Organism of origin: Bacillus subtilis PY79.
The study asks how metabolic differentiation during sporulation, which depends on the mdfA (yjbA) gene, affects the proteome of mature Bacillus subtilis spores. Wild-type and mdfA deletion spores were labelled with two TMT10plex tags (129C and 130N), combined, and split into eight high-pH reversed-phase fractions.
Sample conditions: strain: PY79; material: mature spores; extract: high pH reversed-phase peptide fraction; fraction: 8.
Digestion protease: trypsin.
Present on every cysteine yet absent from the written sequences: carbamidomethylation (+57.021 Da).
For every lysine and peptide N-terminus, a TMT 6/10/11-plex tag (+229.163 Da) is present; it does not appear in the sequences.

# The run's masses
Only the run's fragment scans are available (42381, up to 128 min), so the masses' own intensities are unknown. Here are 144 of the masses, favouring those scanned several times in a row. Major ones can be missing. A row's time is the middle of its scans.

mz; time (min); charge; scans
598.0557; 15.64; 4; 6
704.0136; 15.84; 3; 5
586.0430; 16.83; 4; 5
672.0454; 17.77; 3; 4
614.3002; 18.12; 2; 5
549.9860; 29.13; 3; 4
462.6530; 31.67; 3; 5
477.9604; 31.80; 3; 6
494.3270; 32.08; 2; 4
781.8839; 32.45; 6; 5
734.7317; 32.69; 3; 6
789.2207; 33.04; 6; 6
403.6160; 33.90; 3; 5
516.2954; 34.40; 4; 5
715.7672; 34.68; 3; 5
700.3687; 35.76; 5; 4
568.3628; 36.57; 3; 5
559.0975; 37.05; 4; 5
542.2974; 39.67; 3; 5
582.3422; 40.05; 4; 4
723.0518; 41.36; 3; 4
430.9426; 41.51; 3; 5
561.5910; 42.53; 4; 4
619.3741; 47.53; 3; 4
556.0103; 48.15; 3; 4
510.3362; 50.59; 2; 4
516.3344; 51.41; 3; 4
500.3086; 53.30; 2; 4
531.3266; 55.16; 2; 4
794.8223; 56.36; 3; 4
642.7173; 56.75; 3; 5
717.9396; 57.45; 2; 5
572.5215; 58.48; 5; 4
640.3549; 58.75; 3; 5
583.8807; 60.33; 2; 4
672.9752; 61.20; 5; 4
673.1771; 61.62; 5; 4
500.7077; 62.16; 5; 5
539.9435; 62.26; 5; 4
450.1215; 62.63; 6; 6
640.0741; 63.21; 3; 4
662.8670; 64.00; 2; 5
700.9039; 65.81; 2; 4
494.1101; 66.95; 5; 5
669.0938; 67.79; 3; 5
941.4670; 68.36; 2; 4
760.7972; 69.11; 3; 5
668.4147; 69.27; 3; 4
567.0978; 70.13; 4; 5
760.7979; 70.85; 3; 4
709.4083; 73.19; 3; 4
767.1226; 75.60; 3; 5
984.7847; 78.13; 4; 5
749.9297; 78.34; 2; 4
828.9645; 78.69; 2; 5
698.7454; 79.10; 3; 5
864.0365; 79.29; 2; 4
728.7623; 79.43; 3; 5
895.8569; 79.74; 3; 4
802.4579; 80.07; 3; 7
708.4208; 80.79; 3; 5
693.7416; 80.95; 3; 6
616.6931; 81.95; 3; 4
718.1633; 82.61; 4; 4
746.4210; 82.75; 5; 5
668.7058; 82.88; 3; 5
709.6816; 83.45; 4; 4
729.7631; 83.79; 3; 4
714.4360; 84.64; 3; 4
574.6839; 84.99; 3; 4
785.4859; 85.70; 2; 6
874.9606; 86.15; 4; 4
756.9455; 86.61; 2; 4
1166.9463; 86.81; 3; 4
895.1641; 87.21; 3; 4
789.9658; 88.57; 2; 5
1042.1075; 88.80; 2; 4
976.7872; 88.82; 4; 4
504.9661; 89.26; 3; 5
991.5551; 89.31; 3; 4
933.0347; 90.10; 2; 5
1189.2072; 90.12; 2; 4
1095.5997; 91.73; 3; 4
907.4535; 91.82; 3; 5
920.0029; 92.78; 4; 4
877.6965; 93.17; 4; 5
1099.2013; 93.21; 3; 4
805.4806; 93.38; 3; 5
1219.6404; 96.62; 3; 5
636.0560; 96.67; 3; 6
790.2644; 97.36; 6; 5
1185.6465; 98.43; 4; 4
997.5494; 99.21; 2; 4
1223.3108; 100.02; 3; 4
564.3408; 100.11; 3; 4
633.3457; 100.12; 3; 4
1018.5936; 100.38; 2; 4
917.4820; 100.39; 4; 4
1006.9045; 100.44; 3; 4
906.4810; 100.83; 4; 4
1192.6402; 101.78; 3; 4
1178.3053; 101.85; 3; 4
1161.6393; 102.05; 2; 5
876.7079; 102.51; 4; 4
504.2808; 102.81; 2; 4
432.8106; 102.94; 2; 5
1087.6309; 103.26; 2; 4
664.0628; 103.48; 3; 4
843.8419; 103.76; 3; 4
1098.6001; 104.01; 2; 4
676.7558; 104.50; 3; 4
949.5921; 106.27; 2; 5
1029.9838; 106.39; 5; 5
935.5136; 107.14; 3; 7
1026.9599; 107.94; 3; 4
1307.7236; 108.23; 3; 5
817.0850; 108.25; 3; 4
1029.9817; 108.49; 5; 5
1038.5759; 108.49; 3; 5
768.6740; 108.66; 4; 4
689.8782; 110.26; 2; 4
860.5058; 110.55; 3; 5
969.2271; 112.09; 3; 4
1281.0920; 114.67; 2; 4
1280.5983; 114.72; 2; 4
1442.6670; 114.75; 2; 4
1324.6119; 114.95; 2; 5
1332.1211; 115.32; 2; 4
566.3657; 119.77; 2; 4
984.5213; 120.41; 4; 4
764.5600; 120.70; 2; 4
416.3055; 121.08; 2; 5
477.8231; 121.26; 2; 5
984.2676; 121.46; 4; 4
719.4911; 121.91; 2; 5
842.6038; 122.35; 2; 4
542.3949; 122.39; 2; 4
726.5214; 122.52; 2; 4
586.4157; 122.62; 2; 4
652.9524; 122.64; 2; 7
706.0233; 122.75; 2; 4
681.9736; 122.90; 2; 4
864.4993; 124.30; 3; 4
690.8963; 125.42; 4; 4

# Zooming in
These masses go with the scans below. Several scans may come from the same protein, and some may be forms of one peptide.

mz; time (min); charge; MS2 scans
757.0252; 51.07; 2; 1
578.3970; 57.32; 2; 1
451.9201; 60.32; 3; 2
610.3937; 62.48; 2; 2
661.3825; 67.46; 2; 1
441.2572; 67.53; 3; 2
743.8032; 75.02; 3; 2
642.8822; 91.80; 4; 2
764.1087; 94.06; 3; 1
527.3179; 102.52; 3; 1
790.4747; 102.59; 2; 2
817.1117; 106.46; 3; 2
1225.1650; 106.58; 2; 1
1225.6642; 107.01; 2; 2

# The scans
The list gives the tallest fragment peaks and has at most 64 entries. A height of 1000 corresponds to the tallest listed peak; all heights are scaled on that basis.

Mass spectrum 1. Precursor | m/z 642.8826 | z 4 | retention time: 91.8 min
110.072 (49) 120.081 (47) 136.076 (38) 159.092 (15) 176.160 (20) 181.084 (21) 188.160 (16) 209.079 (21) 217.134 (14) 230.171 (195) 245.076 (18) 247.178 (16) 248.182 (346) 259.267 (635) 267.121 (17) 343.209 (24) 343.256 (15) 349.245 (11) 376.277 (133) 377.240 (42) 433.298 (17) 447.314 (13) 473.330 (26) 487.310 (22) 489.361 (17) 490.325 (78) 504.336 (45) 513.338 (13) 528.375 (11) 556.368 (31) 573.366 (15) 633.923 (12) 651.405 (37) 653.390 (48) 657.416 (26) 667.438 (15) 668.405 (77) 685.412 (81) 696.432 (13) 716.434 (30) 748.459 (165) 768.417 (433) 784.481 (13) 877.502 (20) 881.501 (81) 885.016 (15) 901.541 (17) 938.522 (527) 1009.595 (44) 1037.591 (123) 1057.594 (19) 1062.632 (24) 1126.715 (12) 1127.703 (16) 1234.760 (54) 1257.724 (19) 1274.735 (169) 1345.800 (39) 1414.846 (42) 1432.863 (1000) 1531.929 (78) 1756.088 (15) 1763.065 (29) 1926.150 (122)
Peptide: FLYDIGVVPTKEPFQK - 99%
Peak identities:
| m/z | ion |
|---|---|
| 120.08 | imm F |
| 136.08 | imm Y |
| 230.17 | tag ion |
| 349.25 | a1 |
| 376.28 | y1 |
| 377.24 | b1 |
| 487.31 | y2-NH3 |
| 490.33 | b2 |
| 504.34 | y2 |
| 556.37 | internal-PTK |
| 651.41 | y3 |
| 653.39 | b3 |
| 668.41 | y7++ |
| 685.41 | internal-PTKE |
| 748.46 | y4 |
| 768.42 | b4 |
| 877.50 | y5 |
| 881.50 | b5 |
| 938.52 | b6 |
| 1009.60 | a7 |
| 1037.59 | b7 |
| 1234.76 | y6 |
| 1414.85 | y8-H2O |
| 1432.86 | y8 |
| 1531.93 | y9 |

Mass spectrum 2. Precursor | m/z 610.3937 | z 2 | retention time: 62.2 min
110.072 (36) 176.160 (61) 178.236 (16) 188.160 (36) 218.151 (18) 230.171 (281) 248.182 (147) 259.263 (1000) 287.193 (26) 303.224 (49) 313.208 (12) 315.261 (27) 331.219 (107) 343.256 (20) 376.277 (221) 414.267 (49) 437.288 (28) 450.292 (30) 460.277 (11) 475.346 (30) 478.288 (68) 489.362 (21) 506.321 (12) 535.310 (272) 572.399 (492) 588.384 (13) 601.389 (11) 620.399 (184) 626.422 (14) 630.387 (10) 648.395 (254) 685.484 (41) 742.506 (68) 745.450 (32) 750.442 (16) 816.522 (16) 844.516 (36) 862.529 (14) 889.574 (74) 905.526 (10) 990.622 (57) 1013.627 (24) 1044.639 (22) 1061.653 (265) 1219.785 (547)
Peptide: TFGLPVK - 99%
Peak identities:
| m/z | ion |
|---|---|
| 230.17 | tag ion |
| 303.22 | a1 |
| 331.22 | b1 |
| 376.28 | y1 |
| 450.29 | a2 |
| 460.28 | b2-H2O |
| 475.35 | y2 |
| 478.29 | b2 |
| 535.31 | b3 |
| 572.40 | y3 |
| 601.39 | prec-H2O++ |
| 620.40 | a4 |
| 630.39 | b4-H2O |
| 648.40 | b4 |
| 685.48 | y4 |
| 742.51 | y5 |
| 745.45 | b5 |
| 816.52 | a6 |
| 844.52 | b6 |
| 889.57 | y6 |
| 1219.79 | prec |

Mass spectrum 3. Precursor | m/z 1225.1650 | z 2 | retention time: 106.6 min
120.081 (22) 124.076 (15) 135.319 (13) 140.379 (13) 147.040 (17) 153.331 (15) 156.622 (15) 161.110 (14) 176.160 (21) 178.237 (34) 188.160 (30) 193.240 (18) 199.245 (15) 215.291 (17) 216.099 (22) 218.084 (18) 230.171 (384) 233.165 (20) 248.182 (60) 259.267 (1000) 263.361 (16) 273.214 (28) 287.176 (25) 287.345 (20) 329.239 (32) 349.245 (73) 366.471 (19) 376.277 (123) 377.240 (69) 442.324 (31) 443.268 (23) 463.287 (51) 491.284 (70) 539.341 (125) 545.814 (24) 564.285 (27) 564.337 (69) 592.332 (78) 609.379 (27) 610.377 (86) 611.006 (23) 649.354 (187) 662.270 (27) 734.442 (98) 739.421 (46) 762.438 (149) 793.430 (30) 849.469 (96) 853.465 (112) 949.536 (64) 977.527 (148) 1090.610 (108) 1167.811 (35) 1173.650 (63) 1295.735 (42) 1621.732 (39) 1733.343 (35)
Peptide: FNTGISQLM[Oxidation]VFINEAYK - 99%
Peak identities:
| m/z | ion |
|---|---|
| 120.08 | imm F |
| 216.10 | internal-NT |
| 230.17 | tag ion |
| 349.25 | a1 |
| 376.28 | y1 |
| 377.24 | b1 |
| 463.29 | a2 |
| 491.28 | b2 |
| 539.34 | y2 |
| 564.34 | a3 |
| 592.33 | b3 |
| 610.38 | y3 |
| 649.35 | b4 |
| 734.44 | a5 |
| 739.42 | y4 |
| 762.44 | b5 |
| 849.47 | b6 |
| 853.47 | y5 |
| 949.54 | a7 |
| 977.53 | b7 |
| 1090.61 | b8 |
| 1173.65 | b9-CH4SO |

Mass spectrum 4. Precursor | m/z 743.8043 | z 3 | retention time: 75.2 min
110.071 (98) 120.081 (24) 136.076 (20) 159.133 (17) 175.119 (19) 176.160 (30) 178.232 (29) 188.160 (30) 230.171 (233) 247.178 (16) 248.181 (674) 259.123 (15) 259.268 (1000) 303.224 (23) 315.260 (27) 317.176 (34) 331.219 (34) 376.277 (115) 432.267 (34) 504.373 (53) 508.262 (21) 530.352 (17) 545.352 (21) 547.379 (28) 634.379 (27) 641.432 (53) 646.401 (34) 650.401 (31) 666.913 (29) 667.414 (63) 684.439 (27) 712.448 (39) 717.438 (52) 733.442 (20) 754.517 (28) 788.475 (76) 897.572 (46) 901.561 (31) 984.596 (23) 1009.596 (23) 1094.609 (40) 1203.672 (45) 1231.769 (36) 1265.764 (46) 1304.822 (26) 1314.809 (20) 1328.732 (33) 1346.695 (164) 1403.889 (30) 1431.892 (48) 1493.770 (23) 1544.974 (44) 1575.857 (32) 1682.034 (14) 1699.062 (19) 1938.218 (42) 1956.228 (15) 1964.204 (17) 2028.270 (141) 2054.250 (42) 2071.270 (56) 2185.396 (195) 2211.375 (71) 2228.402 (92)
Peptide: unidentified

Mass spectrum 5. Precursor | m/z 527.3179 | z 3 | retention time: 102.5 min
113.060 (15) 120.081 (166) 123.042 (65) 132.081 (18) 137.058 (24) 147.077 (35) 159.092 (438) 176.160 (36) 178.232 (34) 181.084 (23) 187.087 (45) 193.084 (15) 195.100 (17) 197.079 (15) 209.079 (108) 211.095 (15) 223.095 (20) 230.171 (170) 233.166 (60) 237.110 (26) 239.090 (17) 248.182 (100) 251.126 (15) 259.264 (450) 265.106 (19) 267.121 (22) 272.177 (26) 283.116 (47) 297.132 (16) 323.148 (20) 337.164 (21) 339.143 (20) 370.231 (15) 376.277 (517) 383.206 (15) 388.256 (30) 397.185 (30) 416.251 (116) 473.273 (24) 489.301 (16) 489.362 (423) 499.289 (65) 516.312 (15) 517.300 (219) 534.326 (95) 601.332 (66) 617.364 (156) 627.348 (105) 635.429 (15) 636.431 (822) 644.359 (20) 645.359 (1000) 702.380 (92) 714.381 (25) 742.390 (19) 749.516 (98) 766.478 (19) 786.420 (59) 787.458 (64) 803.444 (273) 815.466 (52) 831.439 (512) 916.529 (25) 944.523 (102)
Peptide: WTQWIFLK - 99%
Peak identities:
| m/z | ion |
|---|---|
| 120.08 | imm F |
| 159.09 | imm W |
| 230.17 | tag ion |
| 376.28 | y1 |
| 388.26 | a1 |
| 416.25 | b1 |
| 489.30 | a2 |
| 489.36 | y2 |
| 499.29 | b2-H2O |
| 517.30 | b2 |
| 617.36 | a3 |
| 627.35 | b3-H2O |
| 636.43 | y3 |
| 645.36 | b3 |
| 749.52 | y4 |
| 803.44 | a4 |
| 831.44 | b4 |
| 916.53 | a5 |
| 944.52 | b5 |

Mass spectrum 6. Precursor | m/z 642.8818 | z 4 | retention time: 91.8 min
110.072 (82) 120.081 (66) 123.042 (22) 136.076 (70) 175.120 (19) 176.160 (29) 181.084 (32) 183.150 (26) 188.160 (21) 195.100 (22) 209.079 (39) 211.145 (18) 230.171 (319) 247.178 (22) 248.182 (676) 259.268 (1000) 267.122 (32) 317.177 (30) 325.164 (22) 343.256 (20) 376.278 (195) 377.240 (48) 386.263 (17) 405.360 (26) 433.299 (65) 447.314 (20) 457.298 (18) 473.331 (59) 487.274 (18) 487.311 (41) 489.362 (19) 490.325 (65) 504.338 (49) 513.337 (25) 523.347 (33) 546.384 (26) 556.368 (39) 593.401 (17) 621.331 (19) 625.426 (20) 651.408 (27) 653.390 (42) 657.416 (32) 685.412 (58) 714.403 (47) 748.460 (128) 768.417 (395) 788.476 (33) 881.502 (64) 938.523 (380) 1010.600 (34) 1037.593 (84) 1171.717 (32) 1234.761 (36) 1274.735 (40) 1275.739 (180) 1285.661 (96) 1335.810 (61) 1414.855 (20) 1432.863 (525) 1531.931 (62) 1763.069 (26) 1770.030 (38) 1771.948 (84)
Same precursor as scan 1 and at about the same time. Recurring here: that scan's b7, y1, y2, y3, y4, y6, y8 and y9.
Peptide: FLYDIGVVPTKEPFQK - 99%
Peak identities:
| m/z | ion |
|---|---|
| 120.08 | imm F |
| 136.08 | imm Y |
| 230.17 | tag ion |
| 376.28 | y1 |
| 377.24 | b1 |
| 487.31 | y2-NH3 |
| 490.33 | b2 |
| 504.34 | y2 |
| 556.37 | internal-PTK |
| 651.41 | y3 |
| 653.39 | b3 |
| 685.41 | internal-PTKE |
| 748.46 | y4 |
| 768.42 | b4 |
| 881.50 | b5 |
| 938.52 | b6 |
| 1037.59 | b7 |
| 1234.76 | y6 |
| 1335.81 | y7 |
| 1414.86 | y8-H2O |
| 1432.86 | y8 |
| 1531.93 | y9 |

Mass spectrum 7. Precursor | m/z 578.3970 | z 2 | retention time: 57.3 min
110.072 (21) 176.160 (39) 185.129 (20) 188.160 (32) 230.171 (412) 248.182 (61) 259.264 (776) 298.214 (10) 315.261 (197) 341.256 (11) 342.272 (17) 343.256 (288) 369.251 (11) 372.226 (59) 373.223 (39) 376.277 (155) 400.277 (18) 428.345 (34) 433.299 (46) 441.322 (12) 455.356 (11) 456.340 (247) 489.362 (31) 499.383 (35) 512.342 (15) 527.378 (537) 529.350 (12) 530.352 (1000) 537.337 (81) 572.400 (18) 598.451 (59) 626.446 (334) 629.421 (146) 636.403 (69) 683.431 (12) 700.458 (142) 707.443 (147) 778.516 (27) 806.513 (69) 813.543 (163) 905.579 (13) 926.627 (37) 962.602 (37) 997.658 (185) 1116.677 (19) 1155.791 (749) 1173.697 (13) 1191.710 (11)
Peptide: IIAVPGK - 99%
Peak identities:
| m/z | ion |
|---|---|
| 185.13 | internal-IA |
| 230.17 | tag ion |
| 315.26 | a1 |
| 343.26 | b1 |
| 376.28 | y1 |
| 428.35 | a2 |
| 433.30 | y2 |
| 456.34 | b2 |
| 499.38 | a3 |
| 512.34 | y3-H2O |
| 527.38 | b3 |
| 530.35 | y3 |
| 598.45 | a4 |
| 626.45 | b4 |
| 629.42 | y4 |
| 683.43 | y5-NH3 |
| 700.46 | y5 |
| 813.54 | y6 |
| 1155.79 | prec |

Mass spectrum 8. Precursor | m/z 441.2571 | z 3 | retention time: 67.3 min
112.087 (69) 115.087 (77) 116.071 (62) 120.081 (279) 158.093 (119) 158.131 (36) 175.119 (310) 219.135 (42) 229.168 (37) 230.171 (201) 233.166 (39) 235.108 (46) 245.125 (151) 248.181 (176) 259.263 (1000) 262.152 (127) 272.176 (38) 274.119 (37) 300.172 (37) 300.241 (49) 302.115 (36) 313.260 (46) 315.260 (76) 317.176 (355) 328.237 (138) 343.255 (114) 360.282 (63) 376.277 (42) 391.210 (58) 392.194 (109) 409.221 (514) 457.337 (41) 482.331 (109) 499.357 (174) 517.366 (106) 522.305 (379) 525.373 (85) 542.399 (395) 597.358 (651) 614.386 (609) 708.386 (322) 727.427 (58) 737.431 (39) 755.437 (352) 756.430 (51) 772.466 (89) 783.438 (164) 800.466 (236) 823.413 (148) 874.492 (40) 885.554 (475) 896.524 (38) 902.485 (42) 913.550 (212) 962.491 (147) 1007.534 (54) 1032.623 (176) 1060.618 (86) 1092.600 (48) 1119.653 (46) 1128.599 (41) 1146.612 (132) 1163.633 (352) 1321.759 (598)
Peptide: LRDWLFSR - 99%
Peak identities:
| m/z | ion |
|---|---|
| 112.09 | imm R-NH3 |
| 120.08 | imm F |
| 158.09 | y1-NH3 |
| 175.12 | y1 |
| 230.17 | tag ion |
| 235.11 | internal-FS |
| 245.13 | y2-NH3 |
| 262.15 | y2 |
| 272.18 | internal-WL-CO |
| 274.12 | internal-DW-CO |
| 300.17 | internal-WL |
| 302.12 | internal-DW |
| 315.26 | a1 |
| 343.26 | b1 |
| 391.21 | y3-H2O |
| 392.19 | y3-NH3 |
| 409.22 | y3 |
| 482.33 | b2-NH3 |
| 499.36 | b2 |
| 522.31 | y4 |
| 597.36 | b3-NH3 |
| 614.39 | b3 |
| 708.39 | y5 |
| 772.47 | a4 |
| 783.44 | b4-NH3 |
| 800.47 | b4 |
| 823.41 | y6 |
| 885.55 | a5 |
| 896.52 | b5-NH3 |
| 913.55 | b5 |
| 962.49 | y7-NH3 |
| 1032.62 | a6 |
| 1060.62 | b6 |
| 1321.76 | prec |

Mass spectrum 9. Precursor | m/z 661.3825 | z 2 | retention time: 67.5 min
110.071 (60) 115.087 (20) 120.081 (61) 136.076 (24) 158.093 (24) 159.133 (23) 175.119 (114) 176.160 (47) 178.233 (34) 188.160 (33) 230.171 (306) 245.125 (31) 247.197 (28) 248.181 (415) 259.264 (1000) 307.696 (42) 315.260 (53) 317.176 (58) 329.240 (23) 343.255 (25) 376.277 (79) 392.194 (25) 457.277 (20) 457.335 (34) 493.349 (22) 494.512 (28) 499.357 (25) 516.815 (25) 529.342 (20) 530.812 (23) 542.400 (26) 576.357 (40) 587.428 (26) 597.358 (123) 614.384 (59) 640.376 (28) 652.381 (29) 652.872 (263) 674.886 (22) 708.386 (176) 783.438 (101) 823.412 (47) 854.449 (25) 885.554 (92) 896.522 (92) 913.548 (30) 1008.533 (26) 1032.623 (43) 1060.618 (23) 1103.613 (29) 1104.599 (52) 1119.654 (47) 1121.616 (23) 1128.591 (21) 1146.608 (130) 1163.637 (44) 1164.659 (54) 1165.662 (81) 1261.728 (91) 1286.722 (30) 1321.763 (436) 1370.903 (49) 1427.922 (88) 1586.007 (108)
Same neutral mass as scan 8, at another charge and at about the same time. Recurring here: scan 8's b1, b2, b3, b5, b6, y1, y5 and y6.
Peptide: LRDWLFSR - 99%
Peak identities:
| m/z | ion |
|---|---|
| 120.08 | imm F |
| 158.09 | y1-NH3 |
| 175.12 | y1 |
| 230.17 | tag ion |
| 245.13 | y2-NH3 |
| 315.26 | a1 |
| 343.26 | b1 |
| 392.19 | y3-NH3 |
| 457.28 | b5++ |
| 499.36 | b2 |
| 530.81 | b6++ |
| 597.36 | b3-NH3 |
| 614.38 | b3 |
| 652.38 | prec-H2O++ |
| 652.87 | prec-NH3++ |
| 708.39 | y5 |
| 783.44 | b4-NH3 |
| 823.41 | y6 |
| 885.55 | a5 |
| 896.52 | b5-NH3 |
| 913.55 | b5 |
| 1032.62 | a6 |
| 1060.62 | b6 |
| 1321.76 | prec |

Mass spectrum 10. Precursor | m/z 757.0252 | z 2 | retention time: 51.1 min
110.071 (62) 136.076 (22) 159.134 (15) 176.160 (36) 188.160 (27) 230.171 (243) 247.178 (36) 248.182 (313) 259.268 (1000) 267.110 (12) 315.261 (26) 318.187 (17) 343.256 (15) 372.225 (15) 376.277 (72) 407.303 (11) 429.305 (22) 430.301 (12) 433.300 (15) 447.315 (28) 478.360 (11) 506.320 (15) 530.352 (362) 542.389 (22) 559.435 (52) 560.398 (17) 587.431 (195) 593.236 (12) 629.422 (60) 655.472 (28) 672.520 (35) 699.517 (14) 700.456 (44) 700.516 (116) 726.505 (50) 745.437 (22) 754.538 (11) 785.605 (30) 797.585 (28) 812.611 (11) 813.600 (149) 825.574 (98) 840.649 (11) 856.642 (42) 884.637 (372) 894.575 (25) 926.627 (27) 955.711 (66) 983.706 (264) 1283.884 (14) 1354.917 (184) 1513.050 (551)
Compared with scan 7, this peptide measures about 357.26 Da heavier. Shared peaks include that scan's y1, y2, y3, y4 and y5. Shifted by that mass: scan 7's b1 to 700.52 (b2 here), b2 to 813.60 (b3 here), b3 to 884.64 (b4 here), b4 to 983.71 (b5 here).
Peptide: KIIAVPGK - 99%
Peak identities:
| m/z | ion |
|---|---|
| 230.17 | tag ion |
| 376.28 | y1 |
| 433.30 | y2 |
| 530.35 | y3 |
| 559.44 | a1 |
| 587.43 | b1 |
| 629.42 | y4 |
| 672.52 | a2 |
| 700.46 | y5 |
| 700.52 | b2 |
| 785.61 | a3 |
| 813.60 | b3 |
| 856.64 | a4 |
| 884.64 | b4 |
| 926.63 | y7 |
| 955.71 | a5 |
| 983.71 | b5 |
| 1513.05 | prec |

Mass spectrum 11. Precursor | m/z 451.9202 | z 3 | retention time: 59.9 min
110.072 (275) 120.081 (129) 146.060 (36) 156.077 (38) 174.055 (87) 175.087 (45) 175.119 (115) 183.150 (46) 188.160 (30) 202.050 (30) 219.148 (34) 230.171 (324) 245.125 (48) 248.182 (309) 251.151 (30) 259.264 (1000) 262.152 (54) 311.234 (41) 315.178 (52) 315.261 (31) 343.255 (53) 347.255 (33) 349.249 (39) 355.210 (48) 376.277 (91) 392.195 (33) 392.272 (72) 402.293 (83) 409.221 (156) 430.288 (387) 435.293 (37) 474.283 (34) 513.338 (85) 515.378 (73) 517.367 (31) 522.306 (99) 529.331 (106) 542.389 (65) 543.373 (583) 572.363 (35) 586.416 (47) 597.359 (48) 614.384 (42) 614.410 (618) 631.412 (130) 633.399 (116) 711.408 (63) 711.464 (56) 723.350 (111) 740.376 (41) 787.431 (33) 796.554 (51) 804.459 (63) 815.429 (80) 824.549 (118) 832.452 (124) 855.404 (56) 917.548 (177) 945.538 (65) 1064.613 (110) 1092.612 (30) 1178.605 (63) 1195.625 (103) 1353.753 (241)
Relative to scan 9, this peptide measures about 31.99 Da heavier. Shared peaks include that scan's b1, b3 and y1. Shifted by that mass: that scan's b5 to 945.54, b6 to 1092.61, y5 to 740.38, y6 to 855.40.
Peptide: LRDW[Dioxidation]LFSR - 90%
Peak identities:
| m/z | ion |
|---|---|
| 120.08 | imm F |
| 175.12 | y1 |
| 230.17 | tag ion |
| 245.13 | y2-NH3 |
| 262.15 | y2 |
| 315.26 | a1 |
| 343.26 | b1 |
| 392.20 | y3-NH3 |
| 409.22 | y3 |
| 522.31 | y4 |
| 597.36 | b3-NH3 |
| 614.38 | b3 |
| 723.35 | y5-NH3 |
| 740.38 | y5 |
| 804.46 | a4 |
| 815.43 | b4-NH3 |
| 832.45 | b4 |
| 855.40 | y6 |
| 917.55 | a5 |
| 945.54 | b5 |
| 1064.61 | a6 |
| 1092.61 | b6 |
| 1353.75 | prec |

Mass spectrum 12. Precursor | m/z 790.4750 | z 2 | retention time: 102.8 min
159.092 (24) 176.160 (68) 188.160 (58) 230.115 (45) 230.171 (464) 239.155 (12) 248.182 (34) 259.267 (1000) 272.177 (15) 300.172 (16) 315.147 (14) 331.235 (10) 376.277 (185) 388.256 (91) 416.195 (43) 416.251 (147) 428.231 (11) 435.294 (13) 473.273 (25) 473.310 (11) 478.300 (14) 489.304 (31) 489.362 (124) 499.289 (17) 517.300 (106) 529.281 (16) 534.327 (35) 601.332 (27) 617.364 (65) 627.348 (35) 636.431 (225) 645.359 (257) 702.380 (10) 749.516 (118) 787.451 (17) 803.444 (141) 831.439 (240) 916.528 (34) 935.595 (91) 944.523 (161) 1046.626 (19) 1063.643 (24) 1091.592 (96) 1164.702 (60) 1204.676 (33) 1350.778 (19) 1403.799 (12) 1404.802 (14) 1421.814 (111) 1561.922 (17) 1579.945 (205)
Same neutral mass as scan 5, in a different charge state and at about the same time. The peaks in common include that scan's b2, b3, b4, b5, y1, y2, y3 and y4.
Peptide: WTQWIFLK - 99%
Peak identities:
| m/z | ion |
|---|---|
| 159.09 | imm W |
| 230.12 | internal-TQ |
| 230.17 | tag ion |
| 272.18 | internal-WI-CO |
| 300.17 | internal-WI |
| 315.15 | internal-QW |
| 376.28 | y1 |
| 388.26 | a1 |
| 416.20 | internal-TQW |
| 416.25 | b1 |
| 428.23 | internal-QWI |
| 489.30 | a2 |
| 489.36 | y2 |
| 499.29 | b2-H2O |
| 517.30 | b2 |
| 529.28 | internal-TQWI |
| 617.36 | a3 |
| 627.35 | b3-H2O |
| 636.43 | y3 |
| 645.36 | b3 |
| 749.52 | y4 |
| 803.44 | a4 |
| 831.44 | b4 |
| 916.53 | a5 |
| 935.60 | y5 |
| 944.52 | b5 |
| 1046.63 | y6-NH3 |
| 1091.59 | b6 |
| 1164.70 | y7 |
| 1204.68 | b7 |
| 1579.95 | prec |

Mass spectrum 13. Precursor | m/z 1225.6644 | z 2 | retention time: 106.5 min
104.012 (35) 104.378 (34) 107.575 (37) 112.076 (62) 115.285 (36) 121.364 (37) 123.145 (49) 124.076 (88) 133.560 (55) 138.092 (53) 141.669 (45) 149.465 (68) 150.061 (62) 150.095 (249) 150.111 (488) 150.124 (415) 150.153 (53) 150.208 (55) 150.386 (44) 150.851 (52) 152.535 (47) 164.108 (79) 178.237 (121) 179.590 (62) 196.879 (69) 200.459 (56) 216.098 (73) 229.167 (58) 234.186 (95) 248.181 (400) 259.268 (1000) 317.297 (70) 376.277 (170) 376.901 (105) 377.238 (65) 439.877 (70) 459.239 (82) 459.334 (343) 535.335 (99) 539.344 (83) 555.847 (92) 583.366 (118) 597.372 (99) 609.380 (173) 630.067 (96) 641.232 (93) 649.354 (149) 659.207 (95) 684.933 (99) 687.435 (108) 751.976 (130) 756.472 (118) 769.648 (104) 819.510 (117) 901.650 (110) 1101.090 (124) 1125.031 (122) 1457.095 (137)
Peptide: FNTGISQLM[Oxidation]VFINEAYK isolated at M+1 - 45%
Peak identities:
| m/z | ion |
|---|---|
| 376.28 | y1 |
| 377.24 | b1 |
| 539.34 | y2 |
| 649.35 | b4 |

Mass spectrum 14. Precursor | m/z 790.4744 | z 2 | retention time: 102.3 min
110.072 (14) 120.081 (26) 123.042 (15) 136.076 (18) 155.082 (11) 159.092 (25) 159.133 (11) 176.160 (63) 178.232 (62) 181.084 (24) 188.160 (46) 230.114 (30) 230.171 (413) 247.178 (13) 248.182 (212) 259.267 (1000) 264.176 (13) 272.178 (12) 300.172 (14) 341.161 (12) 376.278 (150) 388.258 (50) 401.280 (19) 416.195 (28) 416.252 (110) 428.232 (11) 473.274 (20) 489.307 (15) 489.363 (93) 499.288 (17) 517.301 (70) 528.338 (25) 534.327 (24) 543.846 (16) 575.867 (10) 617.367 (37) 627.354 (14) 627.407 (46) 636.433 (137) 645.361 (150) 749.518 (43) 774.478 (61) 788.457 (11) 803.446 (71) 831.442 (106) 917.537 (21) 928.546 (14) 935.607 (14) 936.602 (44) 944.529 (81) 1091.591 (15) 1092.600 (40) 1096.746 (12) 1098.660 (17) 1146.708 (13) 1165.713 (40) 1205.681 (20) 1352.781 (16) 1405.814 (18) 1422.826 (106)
The same precursor as scan 12. The peaks in common include scan 12's b4, b5, b6, y1, y2, y3, y4 and y5.
Peptide: WTQWIFLK - 99%
Peak identities:
| m/z | ion |
|---|---|
| 120.08 | imm F |
| 159.09 | imm W |
| 230.17 | tag ion |
| 376.28 | y1 |
| 388.26 | a1 |
| 416.20 | internal-TQW |
| 416.25 | b1 |
| 428.23 | internal-QWI |
| 489.31 | a2 |
| 489.36 | y2 |
| 499.29 | b2-H2O |
| 517.30 | b2 |
| 617.37 | a3 |
| 627.35 | b3-H2O |
| 636.43 | y3 |
| 645.36 | b3 |
| 749.52 | y4 |
| 803.45 | a4 |
| 831.44 | b4 |
| 935.61 | y5 |
| 944.53 | b5 |
| 1091.59 | b6 |

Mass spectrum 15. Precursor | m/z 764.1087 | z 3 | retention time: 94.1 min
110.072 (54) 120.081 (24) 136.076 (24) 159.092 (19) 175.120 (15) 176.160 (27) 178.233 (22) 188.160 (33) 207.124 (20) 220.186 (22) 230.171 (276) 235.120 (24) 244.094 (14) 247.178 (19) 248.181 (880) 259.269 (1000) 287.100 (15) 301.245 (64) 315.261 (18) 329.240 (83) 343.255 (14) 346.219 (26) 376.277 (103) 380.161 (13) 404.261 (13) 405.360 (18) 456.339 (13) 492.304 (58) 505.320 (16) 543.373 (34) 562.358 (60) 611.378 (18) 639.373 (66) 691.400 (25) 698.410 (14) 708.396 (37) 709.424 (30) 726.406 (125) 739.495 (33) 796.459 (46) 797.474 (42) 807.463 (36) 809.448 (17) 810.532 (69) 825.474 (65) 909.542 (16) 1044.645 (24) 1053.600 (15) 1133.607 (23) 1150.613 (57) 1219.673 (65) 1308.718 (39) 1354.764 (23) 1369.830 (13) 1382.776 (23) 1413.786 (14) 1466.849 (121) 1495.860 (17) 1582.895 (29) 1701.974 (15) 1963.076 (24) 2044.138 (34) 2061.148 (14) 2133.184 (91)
Peptide: LLSPVAPHLAEELWEK - 90%
Peak identities:
| m/z | ion |
|---|---|
| 110.07 | imm H |
| 159.09 | imm W |
| 230.17 | tag ion |
| 315.26 | a1 |
| 343.26 | b1 |
| 376.28 | y1 |
| 456.34 | b2 |
| 505.32 | y2 |
| 543.37 | b3 |
| 691.40 | y3 |
| 739.50 | b5 |
| 810.53 | b6 |
| 1044.65 | b8 |
| 1133.61 | y7 |

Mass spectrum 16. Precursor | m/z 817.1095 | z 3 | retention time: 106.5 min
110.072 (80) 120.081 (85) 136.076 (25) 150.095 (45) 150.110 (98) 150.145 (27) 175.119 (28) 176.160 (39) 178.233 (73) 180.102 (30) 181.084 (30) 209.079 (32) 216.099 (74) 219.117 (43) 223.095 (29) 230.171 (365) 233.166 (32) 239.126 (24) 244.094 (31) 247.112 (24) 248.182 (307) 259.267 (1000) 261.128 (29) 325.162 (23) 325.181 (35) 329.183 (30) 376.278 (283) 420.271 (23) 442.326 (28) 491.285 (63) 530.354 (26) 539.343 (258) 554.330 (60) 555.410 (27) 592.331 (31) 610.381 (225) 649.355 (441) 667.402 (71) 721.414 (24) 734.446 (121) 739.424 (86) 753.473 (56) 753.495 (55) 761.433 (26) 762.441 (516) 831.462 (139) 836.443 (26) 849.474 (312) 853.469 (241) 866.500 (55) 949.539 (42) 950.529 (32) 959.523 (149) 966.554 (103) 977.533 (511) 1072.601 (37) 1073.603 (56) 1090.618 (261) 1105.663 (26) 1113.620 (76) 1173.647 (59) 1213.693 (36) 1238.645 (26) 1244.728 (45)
Same neutral mass as scan 3, at another charge and at about the same time. Shared peaks include that scan's b6, b7, b8, y1, y2, y3, y4 and y5.
Peptide: FNTGISQLM[Oxidation]VFINEAYK - 99%
Peak identities:
| m/z | ion |
|---|---|
| 120.08 | imm F |
| 136.08 | imm Y |
| 216.10 | internal-NT |
| 219.12 | internal-M[Oxidation]V-CO |
| 230.17 | tag ion |
| 244.09 | internal-NE |
| 247.11 | internal-M[Oxidation]V |
| 261.13 | internal-LM[Oxidation] |
| 329.18 | internal-ISQ |
| 376.28 | y1 |
| 491.29 | b2 |
| 539.34 | y2 |
| 592.33 | b3 |
| 610.38 | y3 |
| 649.36 | b4 |
| 721.41 | y4-H2O |
| 734.45 | a5 |
| 739.42 | y4 |
| 762.44 | b5 |
| 831.46 | b6-H2O |
| 836.44 | y5-NH3 |
| 849.47 | b6 |
| 853.47 | y5 |
| 949.54 | a7 |
| 959.52 | b7-H2O |
| 966.55 | y6 |
| 977.53 | b7 |
| 1072.60 | b8-H2O |
| 1090.62 | b8 |
| 1113.62 | y7 |

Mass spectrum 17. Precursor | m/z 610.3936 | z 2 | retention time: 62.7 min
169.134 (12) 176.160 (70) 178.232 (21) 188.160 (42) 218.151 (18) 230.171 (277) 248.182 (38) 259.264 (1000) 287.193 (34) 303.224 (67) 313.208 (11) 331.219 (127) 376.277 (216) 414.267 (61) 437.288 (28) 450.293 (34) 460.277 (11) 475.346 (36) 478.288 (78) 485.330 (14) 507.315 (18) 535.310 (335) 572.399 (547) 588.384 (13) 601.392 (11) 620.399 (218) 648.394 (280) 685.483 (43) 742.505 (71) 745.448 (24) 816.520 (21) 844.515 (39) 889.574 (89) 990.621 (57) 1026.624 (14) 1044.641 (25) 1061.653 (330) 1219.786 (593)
The same precursor as scan 2. Recurring here: that scan's b5, b6, y1, y2, y3, y4, y5 and y6.
Peptide: TFGLPVK - 99%
Peak identities:
| m/z | ion |
|---|---|
| 230.17 | tag ion |
| 303.22 | a1 |
| 331.22 | b1 |
| 376.28 | y1 |
| 450.29 | a2 |
| 460.28 | b2-H2O |
| 475.35 | y2 |
| 478.29 | b2 |
| 507.32 | a3 |
| 535.31 | b3 |
| 572.40 | y3 |
| 601.39 | prec-H2O++ |
| 620.40 | a4 |
| 648.39 | b4 |
| 685.48 | y4 |
| 742.51 | y5 |
| 745.45 | b5 |
| 816.52 | a6 |
| 844.52 | b6 |
| 889.57 | y6 |
| 1219.79 | prec |

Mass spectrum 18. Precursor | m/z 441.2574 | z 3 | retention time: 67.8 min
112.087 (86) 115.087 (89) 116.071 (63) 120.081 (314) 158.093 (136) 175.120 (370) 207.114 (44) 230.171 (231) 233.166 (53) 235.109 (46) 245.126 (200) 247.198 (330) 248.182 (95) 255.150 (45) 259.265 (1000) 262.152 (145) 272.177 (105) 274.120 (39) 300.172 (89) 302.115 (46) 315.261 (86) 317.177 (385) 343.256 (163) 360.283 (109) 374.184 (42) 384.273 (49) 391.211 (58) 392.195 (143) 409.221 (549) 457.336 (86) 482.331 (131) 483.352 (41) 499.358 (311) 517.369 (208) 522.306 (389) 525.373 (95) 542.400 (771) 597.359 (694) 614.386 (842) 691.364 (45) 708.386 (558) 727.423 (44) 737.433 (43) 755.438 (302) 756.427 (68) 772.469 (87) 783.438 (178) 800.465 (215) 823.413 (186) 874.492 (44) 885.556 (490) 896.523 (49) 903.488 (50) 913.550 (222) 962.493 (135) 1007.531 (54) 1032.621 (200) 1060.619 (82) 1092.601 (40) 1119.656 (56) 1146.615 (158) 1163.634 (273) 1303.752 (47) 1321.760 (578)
The same neutral mass as scan 9, at another charge and at about the same time. Shared peaks include that scan's b1, b2, b3, b5, b6, y1, y5 and y6.
Peptide: LRDWLFSR - 99%
Peak identities:
| m/z | ion |
|---|---|
| 112.09 | imm R-NH3 |
| 120.08 | imm F |
| 158.09 | y1-NH3 |
| 175.12 | y1 |
| 207.11 | internal-FS-CO |
| 230.17 | tag ion |
| 235.11 | internal-FS |
| 245.13 | y2-NH3 |
| 262.15 | y2 |
| 272.18 | internal-WL-CO |
| 274.12 | internal-DW-CO |
| 300.17 | internal-WL |
| 302.12 | internal-DW |
| 315.26 | a1 |
| 343.26 | b1 |
| 391.21 | y3-H2O |
| 392.20 | y3-NH3 |
| 409.22 | y3 |
| 482.33 | b2-NH3 |
| 499.36 | b2 |
| 522.31 | y4 |
| 597.36 | b3-NH3 |
| 614.39 | b3 |
| 691.36 | y5-NH3 |
| 708.39 | y5 |
| 772.47 | a4 |
| 783.44 | b4-NH3 |
| 800.47 | b4 |
| 823.41 | y6 |
| 885.56 | a5 |
| 896.52 | b5-NH3 |
| 913.55 | b5 |
| 962.49 | y7-NH3 |
| 1032.62 | a6 |
| 1060.62 | b6 |
| 1321.76 | prec |

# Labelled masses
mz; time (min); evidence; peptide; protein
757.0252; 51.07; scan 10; KIIAVPGK; leuS
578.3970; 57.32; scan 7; IIAVPGK; leuS
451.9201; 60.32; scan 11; LRDW[Dioxidation]LFSR; leuS
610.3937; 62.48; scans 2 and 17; TFGLPVK; leuS
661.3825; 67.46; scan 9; LRDWLFSR; leuS
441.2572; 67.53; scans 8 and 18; LRDWLFSR; leuS
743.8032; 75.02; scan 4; unknown; -
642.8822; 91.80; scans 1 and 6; FLYDIGVVPTKEPFQK; leuS
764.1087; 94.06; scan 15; LLSPVAPHLAEELWEK; leuS
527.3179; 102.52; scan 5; WTQWIFLK; leuS
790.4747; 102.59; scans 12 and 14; WTQWIFLK; leuS
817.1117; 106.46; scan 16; FNTGISQLM[Oxidation]VFINEAYK; leuS
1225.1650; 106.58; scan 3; FNTGISQLM[Oxidation]VFINEAYK; leuS
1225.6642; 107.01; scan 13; FNTGISQLM[Oxidation]VFINEAYK isolated at M+1 (only a guess); leuS, if the peptide is right

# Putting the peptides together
- Scans 1, 2, 3, 5, 6, 7, 8, 9, 10, 11, 12, 14, 15, 16, 17 and 18: 8 peptides of Leucine--tRNA ligase (leuS, P36430). These scans cover residues 134-141, 351-357, 412-419, 547-562, 673-689, 704-719 and 790-797 of its 804 residues. Scan 13 may belong here too.